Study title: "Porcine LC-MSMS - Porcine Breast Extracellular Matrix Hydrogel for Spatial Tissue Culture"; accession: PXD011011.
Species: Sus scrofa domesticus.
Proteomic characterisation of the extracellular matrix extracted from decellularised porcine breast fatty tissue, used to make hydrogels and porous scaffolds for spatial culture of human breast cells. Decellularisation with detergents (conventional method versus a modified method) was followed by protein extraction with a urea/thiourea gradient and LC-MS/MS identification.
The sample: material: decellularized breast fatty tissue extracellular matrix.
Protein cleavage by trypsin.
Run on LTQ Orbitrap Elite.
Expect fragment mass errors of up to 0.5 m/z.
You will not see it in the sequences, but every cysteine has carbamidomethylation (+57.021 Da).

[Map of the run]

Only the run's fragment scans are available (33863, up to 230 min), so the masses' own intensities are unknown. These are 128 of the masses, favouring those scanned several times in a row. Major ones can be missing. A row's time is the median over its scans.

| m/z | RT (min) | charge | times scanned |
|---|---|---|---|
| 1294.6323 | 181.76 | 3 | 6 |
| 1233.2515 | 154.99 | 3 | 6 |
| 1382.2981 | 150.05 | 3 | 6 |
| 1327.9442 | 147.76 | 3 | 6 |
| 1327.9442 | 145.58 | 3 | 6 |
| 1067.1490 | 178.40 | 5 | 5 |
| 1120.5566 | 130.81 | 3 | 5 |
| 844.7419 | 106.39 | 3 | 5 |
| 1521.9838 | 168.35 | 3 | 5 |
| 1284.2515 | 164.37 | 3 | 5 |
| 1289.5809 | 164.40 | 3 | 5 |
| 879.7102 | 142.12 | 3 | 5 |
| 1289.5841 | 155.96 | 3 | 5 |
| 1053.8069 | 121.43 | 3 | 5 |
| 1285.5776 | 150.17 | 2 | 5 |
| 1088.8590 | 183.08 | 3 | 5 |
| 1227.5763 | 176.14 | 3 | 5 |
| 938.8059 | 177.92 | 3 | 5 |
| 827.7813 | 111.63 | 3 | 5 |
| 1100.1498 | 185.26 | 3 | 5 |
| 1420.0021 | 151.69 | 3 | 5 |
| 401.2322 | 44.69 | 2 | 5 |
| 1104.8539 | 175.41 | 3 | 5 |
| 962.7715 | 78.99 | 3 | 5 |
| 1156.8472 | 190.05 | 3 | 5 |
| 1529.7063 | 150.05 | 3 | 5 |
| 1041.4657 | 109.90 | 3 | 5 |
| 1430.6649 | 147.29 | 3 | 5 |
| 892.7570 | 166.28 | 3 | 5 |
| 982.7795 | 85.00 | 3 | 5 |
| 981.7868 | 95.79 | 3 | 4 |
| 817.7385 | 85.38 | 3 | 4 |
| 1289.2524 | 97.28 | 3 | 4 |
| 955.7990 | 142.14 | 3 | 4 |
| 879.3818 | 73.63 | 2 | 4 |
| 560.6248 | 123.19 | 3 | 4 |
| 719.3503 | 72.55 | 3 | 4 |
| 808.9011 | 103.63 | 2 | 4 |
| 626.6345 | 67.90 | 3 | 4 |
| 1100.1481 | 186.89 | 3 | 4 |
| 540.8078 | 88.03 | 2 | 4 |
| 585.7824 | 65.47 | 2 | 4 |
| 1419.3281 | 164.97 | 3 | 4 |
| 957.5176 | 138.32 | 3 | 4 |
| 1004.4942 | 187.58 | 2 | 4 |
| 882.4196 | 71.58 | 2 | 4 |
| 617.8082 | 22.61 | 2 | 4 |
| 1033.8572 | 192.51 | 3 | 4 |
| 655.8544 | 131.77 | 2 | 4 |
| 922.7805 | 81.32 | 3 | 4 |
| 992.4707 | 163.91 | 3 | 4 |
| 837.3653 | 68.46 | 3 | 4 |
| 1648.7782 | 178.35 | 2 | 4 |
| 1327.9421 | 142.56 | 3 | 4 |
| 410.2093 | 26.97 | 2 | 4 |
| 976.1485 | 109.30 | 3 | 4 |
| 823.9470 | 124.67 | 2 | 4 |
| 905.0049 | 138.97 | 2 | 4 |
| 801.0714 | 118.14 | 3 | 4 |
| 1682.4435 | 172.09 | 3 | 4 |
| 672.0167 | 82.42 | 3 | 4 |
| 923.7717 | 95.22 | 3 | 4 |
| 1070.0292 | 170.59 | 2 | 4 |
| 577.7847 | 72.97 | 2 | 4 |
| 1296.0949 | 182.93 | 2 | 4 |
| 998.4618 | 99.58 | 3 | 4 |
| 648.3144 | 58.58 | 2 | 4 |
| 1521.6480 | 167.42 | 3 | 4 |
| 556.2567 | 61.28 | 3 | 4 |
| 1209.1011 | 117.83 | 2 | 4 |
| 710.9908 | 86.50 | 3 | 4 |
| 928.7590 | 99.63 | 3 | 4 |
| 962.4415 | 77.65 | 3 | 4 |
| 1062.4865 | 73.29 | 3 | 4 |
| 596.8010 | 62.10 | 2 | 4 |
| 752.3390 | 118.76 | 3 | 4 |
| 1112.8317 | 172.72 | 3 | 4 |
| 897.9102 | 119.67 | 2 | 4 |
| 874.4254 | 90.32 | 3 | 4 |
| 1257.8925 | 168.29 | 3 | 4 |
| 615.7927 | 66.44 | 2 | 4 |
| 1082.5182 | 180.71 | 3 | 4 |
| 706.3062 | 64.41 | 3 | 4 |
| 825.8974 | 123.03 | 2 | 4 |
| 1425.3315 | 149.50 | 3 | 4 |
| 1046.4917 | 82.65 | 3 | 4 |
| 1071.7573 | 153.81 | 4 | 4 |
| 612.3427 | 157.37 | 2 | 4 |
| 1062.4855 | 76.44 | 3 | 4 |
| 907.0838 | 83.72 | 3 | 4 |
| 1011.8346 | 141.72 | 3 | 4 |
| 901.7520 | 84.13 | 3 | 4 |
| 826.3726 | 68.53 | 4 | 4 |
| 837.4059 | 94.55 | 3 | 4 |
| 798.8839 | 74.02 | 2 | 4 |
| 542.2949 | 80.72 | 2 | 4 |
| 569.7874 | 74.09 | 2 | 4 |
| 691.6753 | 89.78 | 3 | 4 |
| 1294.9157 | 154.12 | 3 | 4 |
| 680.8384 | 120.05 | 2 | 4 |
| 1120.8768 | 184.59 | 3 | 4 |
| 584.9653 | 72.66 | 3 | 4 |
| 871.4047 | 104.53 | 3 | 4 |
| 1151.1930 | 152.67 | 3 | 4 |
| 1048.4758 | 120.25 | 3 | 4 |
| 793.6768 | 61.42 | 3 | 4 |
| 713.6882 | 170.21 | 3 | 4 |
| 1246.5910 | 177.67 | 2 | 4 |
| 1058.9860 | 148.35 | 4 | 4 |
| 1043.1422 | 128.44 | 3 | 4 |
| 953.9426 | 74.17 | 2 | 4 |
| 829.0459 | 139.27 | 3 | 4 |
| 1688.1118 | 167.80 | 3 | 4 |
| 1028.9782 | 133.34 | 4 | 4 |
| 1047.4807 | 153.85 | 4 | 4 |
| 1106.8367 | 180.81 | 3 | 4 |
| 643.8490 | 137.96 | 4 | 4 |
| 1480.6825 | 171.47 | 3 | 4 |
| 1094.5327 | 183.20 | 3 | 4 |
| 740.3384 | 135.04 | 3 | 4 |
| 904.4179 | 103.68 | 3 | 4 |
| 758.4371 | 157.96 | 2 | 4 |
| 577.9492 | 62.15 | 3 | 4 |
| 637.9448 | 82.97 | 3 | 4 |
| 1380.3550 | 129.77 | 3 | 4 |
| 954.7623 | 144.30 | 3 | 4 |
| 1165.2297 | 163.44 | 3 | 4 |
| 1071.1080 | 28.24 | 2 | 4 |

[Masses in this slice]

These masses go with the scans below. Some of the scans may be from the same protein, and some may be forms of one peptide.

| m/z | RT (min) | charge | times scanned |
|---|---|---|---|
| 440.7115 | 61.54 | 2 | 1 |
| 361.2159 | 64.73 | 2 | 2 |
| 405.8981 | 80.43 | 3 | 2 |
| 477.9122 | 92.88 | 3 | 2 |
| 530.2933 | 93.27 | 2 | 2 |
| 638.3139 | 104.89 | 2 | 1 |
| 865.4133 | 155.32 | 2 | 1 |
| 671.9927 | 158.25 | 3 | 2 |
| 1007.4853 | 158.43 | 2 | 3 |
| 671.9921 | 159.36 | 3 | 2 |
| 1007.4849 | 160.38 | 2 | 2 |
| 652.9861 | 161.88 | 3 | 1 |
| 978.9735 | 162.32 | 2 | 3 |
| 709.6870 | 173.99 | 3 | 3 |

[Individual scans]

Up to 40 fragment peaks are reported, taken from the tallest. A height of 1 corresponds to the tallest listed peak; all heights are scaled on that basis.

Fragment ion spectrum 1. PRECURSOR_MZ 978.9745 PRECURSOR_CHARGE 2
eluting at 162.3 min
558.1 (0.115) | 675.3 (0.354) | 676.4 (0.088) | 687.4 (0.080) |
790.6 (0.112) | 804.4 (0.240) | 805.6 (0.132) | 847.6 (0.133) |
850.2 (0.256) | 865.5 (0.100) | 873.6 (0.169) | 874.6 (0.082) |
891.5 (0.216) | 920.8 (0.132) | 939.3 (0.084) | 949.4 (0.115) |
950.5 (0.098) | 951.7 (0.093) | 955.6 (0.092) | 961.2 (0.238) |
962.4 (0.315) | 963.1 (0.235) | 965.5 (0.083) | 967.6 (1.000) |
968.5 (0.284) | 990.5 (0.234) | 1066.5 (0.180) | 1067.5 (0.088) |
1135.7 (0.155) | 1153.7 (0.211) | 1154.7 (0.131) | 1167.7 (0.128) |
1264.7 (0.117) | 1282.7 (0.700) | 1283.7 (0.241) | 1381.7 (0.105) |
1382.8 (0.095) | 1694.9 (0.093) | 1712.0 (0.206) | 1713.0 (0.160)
Fragment assignments: 675.3 = y7 or b6; 804.4 = y8; 805.6 = y8 13C; 873.6 = b8-H2O; 874.6 = b8-H2O 13C; 891.5 = b8; 949.4 = y9-H2O; 967.6 = y9; 968.5 = y9 13C; 990.5 = b9; 1066.5 = y10; 1067.5 = y10 13C; 1135.7 = b10-H2O; 1153.7 = b10; 1154.7 = b10 13C; 1167.7 = y11; 1264.7 = b11-H2O or y12-H2O; 1282.7 = y12; 1283.7 = y12 13C; 1381.7 = y13; 1382.8 = y13 13C
Likeliest peptide: FVSEIVDTVYEGGDSIQV
Posterior probability: 0.90

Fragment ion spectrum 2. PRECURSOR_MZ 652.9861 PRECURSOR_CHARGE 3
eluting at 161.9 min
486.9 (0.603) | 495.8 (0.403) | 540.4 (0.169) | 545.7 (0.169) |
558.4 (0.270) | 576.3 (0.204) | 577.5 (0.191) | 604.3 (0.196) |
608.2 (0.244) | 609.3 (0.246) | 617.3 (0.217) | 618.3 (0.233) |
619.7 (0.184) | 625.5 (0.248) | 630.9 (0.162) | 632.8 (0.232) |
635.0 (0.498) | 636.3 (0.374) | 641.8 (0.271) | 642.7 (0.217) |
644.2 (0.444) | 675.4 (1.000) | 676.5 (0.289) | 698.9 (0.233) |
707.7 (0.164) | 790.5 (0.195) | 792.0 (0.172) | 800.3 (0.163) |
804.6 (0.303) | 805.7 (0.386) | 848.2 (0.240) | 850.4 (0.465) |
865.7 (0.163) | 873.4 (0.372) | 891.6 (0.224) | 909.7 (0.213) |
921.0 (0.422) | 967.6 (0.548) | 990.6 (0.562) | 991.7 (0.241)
The same neutral mass as scan 1, in a different charge state and at about the same time. The peaks in common include that scan's b8, b9, y8 and y9.
Fragment assignments: 486.9 = b9-H2O^2; 495.8 = b9^2; 558.4 = b5-H2O; 576.3 = b5; 618.3 = y6; 641.8 = b11^2; 675.4 = y7 or b6; 698.9 = b13^2; 790.5 = b7; 800.3 = b15^2; 804.6 = y8; 873.4 = b8-H2O; 891.6 = b8; 967.6 = y9; 990.6 = b9; 991.7 = b9 13C
Likeliest peptide: FVSEIVDTVYEGGDSIQV
Posterior probability: 0.90

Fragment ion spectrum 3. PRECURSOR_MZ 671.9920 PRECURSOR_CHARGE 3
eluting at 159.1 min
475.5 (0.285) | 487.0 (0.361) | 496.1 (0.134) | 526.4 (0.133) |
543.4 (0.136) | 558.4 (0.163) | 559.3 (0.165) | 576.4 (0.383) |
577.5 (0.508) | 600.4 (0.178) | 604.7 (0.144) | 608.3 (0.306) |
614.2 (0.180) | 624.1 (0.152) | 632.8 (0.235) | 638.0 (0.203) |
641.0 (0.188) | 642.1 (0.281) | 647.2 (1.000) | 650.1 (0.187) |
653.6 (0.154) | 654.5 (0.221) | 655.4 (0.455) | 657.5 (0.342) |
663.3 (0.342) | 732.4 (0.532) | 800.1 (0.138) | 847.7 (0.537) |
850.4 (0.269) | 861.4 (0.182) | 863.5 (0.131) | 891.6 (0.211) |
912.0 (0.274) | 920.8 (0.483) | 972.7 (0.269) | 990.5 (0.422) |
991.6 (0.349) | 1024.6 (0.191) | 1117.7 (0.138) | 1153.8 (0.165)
Relative to scan 2, the neutral mass is about 57.02 Da heavier. Recurring here: scan 2's b5, b8, b9, b9^2, b11^2 and b15^2. Shifted by that mass: scan 2's y8 to 861.4 (y9 here), y9 to 1024.6 (y10 here).
Fragment assignments: 487.0 = b9-H2O^2; 496.1 = b9^2; 558.4 = b5-H2O; 576.4 = b5; 577.5 = b10^2; 600.4 = y6-H2O; 642.1 = b11^2; 657.5 = b6-H2O; 732.4 = y8; 800.1 = b15^2; 847.7 = b16-H2O^2; 861.4 = y9; 863.5 = a8; 891.6 = b8; 920.8 = b17^2; 990.5 = b9; 1024.6 = y10; 1153.8 = b10
Likeliest peptide: FVSEIVDTVYEGGDSIQVG
Posterior probability: 0.90

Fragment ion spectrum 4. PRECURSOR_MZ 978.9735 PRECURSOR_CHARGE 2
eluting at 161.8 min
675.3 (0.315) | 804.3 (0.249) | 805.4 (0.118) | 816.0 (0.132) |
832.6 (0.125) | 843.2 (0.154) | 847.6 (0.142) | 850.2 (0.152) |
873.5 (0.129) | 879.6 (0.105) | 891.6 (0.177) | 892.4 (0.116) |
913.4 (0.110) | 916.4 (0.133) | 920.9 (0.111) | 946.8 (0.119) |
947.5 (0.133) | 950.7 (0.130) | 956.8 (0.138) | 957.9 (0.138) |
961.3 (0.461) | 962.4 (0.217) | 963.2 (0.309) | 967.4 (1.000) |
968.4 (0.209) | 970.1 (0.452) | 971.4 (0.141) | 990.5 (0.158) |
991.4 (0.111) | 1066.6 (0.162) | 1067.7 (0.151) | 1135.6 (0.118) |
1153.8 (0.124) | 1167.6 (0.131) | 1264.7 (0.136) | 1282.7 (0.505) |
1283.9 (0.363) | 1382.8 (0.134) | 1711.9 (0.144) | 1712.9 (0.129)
The same precursor as scan 1. Recurring here: scan 1's b8, b9, b10, y8, y9, y10 and y11.
Fragment assignments: 675.3 = y7 or b6; 804.3 = y8; 805.4 = y8 13C; 873.5 = b8-H2O; 891.6 = b8; 892.4 = b8 13C; 967.4 = y9; 968.4 = y9 13C; 970.1 = parent-H2O^2; 990.5 = b9; 991.4 = b9 13C; 1066.6 = y10; 1135.6 = b10-H2O; 1153.8 = b10; 1167.6 = y11; 1264.7 = b11-H2O or y12-H2O; 1282.7 = y12 or b11; 1711.9 = b16; 1712.9 = b16 13C
Likeliest peptide: FVSEIVDTVYEGGDSIQV
Posterior probability: 0.90

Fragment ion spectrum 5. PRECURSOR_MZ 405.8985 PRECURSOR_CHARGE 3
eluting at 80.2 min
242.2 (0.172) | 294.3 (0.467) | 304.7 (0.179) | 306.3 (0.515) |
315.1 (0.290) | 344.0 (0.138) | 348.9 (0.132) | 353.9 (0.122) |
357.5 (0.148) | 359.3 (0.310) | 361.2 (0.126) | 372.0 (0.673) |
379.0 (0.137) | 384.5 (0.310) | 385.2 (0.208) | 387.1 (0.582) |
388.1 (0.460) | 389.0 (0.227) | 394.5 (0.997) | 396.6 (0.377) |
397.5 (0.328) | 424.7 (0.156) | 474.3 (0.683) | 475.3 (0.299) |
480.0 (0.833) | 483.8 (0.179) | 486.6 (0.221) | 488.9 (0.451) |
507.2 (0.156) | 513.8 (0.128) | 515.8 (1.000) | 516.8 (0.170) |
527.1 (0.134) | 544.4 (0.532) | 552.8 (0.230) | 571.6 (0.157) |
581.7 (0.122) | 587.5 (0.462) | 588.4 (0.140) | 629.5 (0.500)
Fragment assignments: 294.3 = y5^2; 344.0 = y6^2; 359.3 = y3; 372.0 = b7^2; 387.1 = y7^2; 474.3 = y4; 475.3 = y4 13C; 587.5 = y5; 588.4 = y5 13C; 629.5 = b6
Likeliest peptide: RSQASVLDAIR
Posterior probability: 0.99

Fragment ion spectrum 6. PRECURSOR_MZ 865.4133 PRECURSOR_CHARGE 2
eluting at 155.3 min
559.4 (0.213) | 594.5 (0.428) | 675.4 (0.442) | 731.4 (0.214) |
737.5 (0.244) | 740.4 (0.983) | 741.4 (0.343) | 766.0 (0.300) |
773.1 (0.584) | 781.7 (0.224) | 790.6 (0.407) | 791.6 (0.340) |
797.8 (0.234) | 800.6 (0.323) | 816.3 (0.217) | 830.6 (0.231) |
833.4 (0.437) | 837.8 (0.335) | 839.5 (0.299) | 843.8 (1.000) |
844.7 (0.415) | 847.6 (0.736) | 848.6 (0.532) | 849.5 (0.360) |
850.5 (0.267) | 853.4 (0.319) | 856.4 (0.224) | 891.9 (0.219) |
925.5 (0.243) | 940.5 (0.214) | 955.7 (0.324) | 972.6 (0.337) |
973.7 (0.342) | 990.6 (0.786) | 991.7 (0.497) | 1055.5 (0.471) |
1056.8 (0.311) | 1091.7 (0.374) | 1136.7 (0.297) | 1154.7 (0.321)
Compared with scan 4, this peptide measures about 227.12 Da lighter. Shared peaks include scan 4's b9. Shifted by that mass: that scan's y9 to 740.4 (y7 here), y10 to 839.5 (y8 here), y11 to 940.5 (y9 here).
Fragment assignments: 559.4 = y6-H2O or b5-NH3; 675.4 = b6; 740.4 = y7; 741.4 = y7 13C; 790.6 = b7; 839.5 = y8; 856.4 = parent-H2O^2; 940.5 = y9; 990.6 = b9; 991.7 = b9 13C; 1055.5 = y10; 1154.7 = y11
Likeliest peptide: FVSEIVDTVYEGGDSI
Posterior probability: 0.70

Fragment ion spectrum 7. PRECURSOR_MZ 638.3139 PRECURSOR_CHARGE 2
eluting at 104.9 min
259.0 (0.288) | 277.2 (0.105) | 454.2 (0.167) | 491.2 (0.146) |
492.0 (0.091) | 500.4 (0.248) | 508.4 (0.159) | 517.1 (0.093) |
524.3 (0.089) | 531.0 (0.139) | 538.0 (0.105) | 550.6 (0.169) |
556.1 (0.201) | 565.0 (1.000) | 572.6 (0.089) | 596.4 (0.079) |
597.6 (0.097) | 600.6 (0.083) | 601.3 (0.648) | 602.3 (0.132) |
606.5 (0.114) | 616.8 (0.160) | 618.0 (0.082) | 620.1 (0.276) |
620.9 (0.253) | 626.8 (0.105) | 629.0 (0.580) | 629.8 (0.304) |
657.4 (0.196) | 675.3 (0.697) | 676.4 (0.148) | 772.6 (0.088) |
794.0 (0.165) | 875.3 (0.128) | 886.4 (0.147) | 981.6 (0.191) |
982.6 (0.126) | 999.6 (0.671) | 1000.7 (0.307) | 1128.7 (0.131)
Fragment assignments: 259.0 = y2-H2O or b2-H2O; 277.2 = y2 or b2; 500.4 = y8^2 or b8^2; 565.0 = b9^2 or y9-H2O^2; 601.3 = y5; 602.3 = y5 13C; 629.0 = parent-H2O^2; 657.4 = b5-H2O; 675.3 = b5; 676.4 = b5 13C; 772.6 = b6; 886.4 = b7; 981.6 = b8-H2O or y8-H2O; 999.6 = y8; 1000.7 = y8 13C; 1128.7 = b9
Likeliest peptide: EFRELPNIEE
Posterior probability: 0.95
Runners-up: ERFELPNIEE 0.05

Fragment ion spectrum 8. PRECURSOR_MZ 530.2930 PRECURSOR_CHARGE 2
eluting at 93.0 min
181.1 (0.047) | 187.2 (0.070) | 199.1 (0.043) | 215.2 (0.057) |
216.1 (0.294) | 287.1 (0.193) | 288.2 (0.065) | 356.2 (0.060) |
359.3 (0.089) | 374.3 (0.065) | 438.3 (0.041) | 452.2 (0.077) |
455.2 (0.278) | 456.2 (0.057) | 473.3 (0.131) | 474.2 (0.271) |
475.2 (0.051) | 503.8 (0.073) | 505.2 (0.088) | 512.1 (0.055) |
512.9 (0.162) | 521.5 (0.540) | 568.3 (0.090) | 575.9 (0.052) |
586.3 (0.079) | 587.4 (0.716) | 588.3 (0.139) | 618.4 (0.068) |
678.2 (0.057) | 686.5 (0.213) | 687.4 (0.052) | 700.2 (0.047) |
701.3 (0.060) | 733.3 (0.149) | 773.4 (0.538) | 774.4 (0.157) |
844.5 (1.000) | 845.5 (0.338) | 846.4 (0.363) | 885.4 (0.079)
Against scan 5, the neutral mass is about 156.10 Da lighter. The peaks in common include that scan's y3, y4 and y5. Shifted by that mass: that scan's b6 to 473.3 (b5 here).
Fragment assignments: 199.1 = b2-NH3; 216.1 = b2; 287.1 = b3; 288.2 = y2; 356.2 = b4-H2O; 359.3 = y3; 374.3 = b4; 455.2 = b5-H2O; 473.3 = b5; 474.2 = y4; 475.2 = y4 13C; 521.5 = parent-H2O^2; 568.3 = b6-H2O; 586.3 = b6; 587.4 = y5; 588.3 = y5 13C; 686.5 = y6; 687.4 = y6 13C; 701.3 = b7; 773.4 = y7; 774.4 = y7 13C; 844.5 = y8; 845.5 = y8 13C; 885.4 = b9
Likeliest peptide: SQASVLDAIR
Posterior probability: 0.99

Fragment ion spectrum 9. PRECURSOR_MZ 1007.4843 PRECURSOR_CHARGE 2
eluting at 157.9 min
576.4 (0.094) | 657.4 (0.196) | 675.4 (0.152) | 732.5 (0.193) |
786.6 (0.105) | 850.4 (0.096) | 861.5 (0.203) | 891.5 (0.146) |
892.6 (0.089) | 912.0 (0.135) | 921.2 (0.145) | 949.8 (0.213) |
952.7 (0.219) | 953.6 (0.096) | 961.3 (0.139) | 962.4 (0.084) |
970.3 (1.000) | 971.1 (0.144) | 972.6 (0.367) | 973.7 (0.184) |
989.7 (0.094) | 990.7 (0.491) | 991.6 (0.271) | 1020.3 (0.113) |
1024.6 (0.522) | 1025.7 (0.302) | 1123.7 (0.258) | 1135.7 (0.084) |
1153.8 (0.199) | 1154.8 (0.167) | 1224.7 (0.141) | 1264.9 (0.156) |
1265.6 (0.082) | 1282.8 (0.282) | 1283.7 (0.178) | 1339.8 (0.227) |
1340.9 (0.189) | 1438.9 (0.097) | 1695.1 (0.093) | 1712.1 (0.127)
Same neutral mass as scan 3, at another charge. Shared peaks include that scan's b5, b8, b9, b10, y8, y9 and y10.
Fragment assignments: 576.4 = b5; 657.4 = y7-H2O or b6-H2O; 675.4 = y7 or b6; 732.5 = y8; 861.5 = y9; 891.5 = b8; 892.6 = b8 13C; 972.6 = b9-H2O; 973.7 = b9-H2O 13C; 990.7 = b9; 991.6 = b9 13C; 1024.6 = y10; 1025.7 = y10 13C; 1123.7 = y11; 1135.7 = b10-H2O; 1153.8 = b10; 1154.8 = b10 13C; 1224.7 = y12; 1282.8 = b11; 1283.7 = b11 13C; 1339.8 = b12 or y13; 1438.9 = y14
Likeliest peptide: FVSEIVDTVYEGGDSIQVG
Posterior probability: 0.99

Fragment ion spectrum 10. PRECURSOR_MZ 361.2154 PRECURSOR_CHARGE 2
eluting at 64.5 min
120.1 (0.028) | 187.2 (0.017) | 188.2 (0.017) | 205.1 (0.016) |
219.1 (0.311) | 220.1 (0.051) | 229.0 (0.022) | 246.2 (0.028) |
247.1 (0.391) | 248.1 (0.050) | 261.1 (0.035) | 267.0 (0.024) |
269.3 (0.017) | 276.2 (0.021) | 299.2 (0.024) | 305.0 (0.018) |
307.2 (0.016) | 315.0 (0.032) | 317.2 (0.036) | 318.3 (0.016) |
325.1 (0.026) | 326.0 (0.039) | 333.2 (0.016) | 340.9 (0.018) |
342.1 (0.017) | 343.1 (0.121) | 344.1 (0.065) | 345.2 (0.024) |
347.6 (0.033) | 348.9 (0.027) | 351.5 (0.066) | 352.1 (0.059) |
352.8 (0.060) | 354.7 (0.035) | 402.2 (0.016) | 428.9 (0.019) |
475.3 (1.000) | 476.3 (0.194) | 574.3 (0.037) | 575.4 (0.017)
Fragment assignments: 219.1 = a2; 247.1 = b2; 261.1 = y3; 343.1 = b3-NH3; 475.3 = y5; 476.3 = y5 13C; 574.3 = y6
Likeliest peptide: FVITGGK
Posterior probability: 0.95

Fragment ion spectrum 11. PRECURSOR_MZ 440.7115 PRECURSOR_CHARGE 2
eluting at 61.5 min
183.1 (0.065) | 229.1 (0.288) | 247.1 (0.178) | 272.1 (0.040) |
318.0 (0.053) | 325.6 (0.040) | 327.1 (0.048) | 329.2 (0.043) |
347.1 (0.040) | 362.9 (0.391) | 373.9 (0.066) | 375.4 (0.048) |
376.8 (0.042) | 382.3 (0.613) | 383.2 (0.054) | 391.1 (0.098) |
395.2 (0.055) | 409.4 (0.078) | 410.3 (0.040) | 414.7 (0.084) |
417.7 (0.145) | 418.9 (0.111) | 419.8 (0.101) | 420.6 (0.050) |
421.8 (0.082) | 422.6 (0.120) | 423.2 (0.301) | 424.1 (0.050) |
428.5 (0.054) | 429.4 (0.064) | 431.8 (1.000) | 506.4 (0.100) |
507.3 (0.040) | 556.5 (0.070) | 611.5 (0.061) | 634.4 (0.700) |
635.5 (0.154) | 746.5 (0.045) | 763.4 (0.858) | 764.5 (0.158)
Fragment assignments: 229.1 = y2-H2O; 247.1 = y2; 272.1 = b2; 375.4 = y3; 382.3 = b6^2; 431.8 = parent-H2O^2; 506.4 = b4; 507.3 = b4 13C; 634.4 = b5; 635.5 = b5 13C; 746.5 = b6-NH3; 763.4 = b6; 764.5 = b6 13C
Likeliest peptide: RDSFQEV
Posterior probability: 0.90

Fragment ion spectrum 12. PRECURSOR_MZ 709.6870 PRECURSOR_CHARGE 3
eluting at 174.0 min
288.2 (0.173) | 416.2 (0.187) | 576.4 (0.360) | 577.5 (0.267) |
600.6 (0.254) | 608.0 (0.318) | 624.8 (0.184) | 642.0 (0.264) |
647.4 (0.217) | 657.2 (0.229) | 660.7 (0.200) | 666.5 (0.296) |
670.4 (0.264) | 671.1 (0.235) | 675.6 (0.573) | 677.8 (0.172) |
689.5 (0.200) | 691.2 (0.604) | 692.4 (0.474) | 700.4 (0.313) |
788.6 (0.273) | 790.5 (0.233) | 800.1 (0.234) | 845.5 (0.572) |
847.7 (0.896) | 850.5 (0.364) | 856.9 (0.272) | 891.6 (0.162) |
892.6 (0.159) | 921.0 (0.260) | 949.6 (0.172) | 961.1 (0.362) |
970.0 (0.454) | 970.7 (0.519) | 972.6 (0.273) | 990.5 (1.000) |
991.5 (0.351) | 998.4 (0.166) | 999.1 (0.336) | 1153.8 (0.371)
Against scan 3, the neutral mass is about 113.09 Da heavier. The peaks in common include scan 3's b5, b8, b9, b10, b11^2 and b15^2. Moved by the same mass: scan 3's y8 to 845.5 (y9 here).
Fragment assignments: 288.2 = y3; 416.2 = y4; 576.4 = b5; 642.0 = b11^2; 670.4 = b12^2; 675.6 = b6; 788.6 = y8; 790.5 = b7; 800.1 = b15^2; 845.5 = y9; 847.7 = b16-H2O^2; 856.9 = b16^2; 891.6 = b8; 961.1 = b18-H2O^2; 970.0 = b18^2; 972.6 = b9-H2O; 990.5 = b9; 991.5 = b9 13C; 998.4 = b19^2; 1153.8 = b10
Likeliest peptide: FVSEIVDTVYEGGDSIQVGL
Posterior probability: 0.99

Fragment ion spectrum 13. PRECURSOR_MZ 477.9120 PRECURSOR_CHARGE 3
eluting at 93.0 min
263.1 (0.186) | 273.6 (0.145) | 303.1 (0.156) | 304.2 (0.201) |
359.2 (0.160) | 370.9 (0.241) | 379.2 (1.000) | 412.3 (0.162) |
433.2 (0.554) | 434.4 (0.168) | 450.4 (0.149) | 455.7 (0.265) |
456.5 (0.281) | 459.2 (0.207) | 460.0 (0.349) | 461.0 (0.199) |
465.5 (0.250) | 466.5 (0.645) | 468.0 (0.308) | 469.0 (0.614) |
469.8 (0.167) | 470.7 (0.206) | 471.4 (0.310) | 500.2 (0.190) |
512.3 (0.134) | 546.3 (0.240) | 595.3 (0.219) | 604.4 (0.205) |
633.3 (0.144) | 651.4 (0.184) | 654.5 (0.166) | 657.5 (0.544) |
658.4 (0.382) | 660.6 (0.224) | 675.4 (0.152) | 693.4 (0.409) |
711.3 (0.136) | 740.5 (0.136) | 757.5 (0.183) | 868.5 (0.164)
Fragment assignments: 304.2 = y2; 379.2 = y6^2; 433.2 = y3 or b3; 500.2 = y8^2 or b8^2; 546.3 = y4; 675.4 = b5; 757.5 = y6
Likeliest peptide: EFRELPNIEER
Posterior probability: 0.99

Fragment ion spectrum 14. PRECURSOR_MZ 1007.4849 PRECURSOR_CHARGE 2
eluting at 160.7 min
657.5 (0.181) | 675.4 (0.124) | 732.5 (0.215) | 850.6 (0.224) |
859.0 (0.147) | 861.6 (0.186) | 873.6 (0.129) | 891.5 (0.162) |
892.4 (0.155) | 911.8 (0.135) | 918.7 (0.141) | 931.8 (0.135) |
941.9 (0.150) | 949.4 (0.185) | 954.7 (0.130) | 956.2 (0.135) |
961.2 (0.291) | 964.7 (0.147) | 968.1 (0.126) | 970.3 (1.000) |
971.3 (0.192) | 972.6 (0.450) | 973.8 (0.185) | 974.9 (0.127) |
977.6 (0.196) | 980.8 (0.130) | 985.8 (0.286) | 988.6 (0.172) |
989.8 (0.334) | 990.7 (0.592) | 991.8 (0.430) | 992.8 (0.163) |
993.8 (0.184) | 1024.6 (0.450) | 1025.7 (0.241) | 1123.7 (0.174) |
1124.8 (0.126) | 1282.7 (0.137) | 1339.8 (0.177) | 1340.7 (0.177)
The same neutral mass as scan 3, at another charge, but 2 min later. Shared peaks include that scan's b8, b9, y8, y9 and y10.
Fragment assignments: 657.5 = b6-H2O or y7-H2O; 675.4 = y7 or b6; 732.5 = y8; 861.6 = y9; 873.6 = b8-H2O; 891.5 = b8; 972.6 = b9-H2O; 973.8 = b9-H2O 13C; 990.7 = b9; 991.8 = b9 13C; 1024.6 = y10; 1025.7 = y10 13C; 1123.7 = y11; 1124.8 = y11 13C; 1282.7 = b11; 1339.8 = y13 or b12
Likeliest peptide: FVSEIVDTVYEGGDSIQVG
Posterior probability: 0.90

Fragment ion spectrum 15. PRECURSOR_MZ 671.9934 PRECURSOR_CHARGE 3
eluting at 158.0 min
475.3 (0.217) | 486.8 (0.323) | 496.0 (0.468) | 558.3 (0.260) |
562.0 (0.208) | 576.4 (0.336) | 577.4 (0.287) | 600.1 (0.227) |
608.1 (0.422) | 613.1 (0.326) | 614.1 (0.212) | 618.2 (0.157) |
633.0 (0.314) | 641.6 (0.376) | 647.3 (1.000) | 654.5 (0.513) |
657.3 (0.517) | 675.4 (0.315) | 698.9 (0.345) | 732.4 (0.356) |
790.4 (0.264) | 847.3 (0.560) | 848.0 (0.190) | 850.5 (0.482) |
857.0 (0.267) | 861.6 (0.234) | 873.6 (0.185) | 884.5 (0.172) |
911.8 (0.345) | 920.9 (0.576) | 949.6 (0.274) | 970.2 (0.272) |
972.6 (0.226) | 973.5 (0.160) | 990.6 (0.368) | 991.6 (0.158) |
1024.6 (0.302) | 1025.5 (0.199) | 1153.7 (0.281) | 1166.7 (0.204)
The same neutral mass as scan 14, in a different charge state, but 3 min earlier. Recurring here: scan 14's b9, y8 and y10.
Fragment assignments: 486.8 = b9-H2O^2; 496.0 = b9^2; 558.3 = b5-H2O; 576.4 = b5; 633.0 = b11-H2O^2; 675.4 = b6 or y7; 698.9 = b13^2; 732.4 = y8; 790.4 = b7; 873.6 = b8-H2O; 920.9 = b17^2; 970.2 = b18^2; 990.6 = b9; 991.6 = b9 13C; 1024.6 = y10; 1025.5 = y10 13C; 1153.7 = b10
Likeliest peptide: FVSEIVDTVYEGGDSIQVG
Posterior probability: 0.90

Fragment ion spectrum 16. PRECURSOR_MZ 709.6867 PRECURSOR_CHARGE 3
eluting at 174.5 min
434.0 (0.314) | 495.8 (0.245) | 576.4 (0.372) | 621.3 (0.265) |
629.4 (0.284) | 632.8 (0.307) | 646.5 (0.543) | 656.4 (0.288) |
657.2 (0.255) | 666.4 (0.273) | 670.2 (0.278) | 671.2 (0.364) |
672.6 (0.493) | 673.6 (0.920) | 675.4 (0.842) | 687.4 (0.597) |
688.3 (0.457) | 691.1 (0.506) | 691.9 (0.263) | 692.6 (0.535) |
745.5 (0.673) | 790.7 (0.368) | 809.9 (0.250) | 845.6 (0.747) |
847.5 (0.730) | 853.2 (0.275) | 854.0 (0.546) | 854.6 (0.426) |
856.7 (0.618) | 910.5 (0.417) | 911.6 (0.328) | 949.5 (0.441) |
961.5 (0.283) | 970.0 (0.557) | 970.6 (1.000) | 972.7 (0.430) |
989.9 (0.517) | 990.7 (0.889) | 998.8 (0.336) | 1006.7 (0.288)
The same precursor as scan 12. Recurring here: scan 12's b5, b6, b9, b12^2, b16^2, b18^2, b19^2 and y9.
Fragment assignments: 576.4 = b5; 670.2 = b12^2; 675.4 = b6; 845.6 = y9; 856.7 = b16^2; 970.0 = b18^2; 990.7 = b9; 998.8 = b19^2
Likeliest peptide: FVSEIVDTVYEGGDSIQVGL
Posterior probability: 0.90

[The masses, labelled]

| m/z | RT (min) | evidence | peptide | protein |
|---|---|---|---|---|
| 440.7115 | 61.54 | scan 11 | RDSFQEV | COL6A3 |
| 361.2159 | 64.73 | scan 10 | FVITGGK | COL6A3 |
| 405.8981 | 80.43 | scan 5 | RSQASVLDAIR | COL6A3 |
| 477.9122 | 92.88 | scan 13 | EFRELPNIEER | COL6A3 |
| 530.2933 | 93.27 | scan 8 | SQASVLDAIR | COL6A3 |
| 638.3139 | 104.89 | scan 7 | EFRELPNIEE | COL6A3 |
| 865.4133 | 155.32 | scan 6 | FVSEIVDTVYEGGDSI (uncertain) | COL6A3, if the peptide is right |
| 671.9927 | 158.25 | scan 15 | FVSEIVDTVYEGGDSIQVG | COL6A3 |
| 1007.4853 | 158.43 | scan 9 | FVSEIVDTVYEGGDSIQVG | COL6A3 |
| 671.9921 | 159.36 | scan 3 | FVSEIVDTVYEGGDSIQVG | COL6A3 |
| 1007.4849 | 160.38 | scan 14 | FVSEIVDTVYEGGDSIQVG | COL6A3 |
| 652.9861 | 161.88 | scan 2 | FVSEIVDTVYEGGDSIQV | COL6A3 |
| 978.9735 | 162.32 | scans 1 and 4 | FVSEIVDTVYEGGDSIQV | COL6A3 |
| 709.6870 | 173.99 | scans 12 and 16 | FVSEIVDTVYEGGDSIQVGL | COL6A3 |

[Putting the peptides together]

- Scans 1, 2, 3, 4, 5, 7, 8, 9, 10, 11, 12, 13, 14, 15 and 16: 9 peptides of Collagen alpha-3(VI) chain (COL6A3, A0A8D1N6W3). These scans cover residues 1287-1297, 1391-1401, 1445-1451, 1454-1473 and 1541-1547 of its 2917 residues. Scan 6 may belong here too.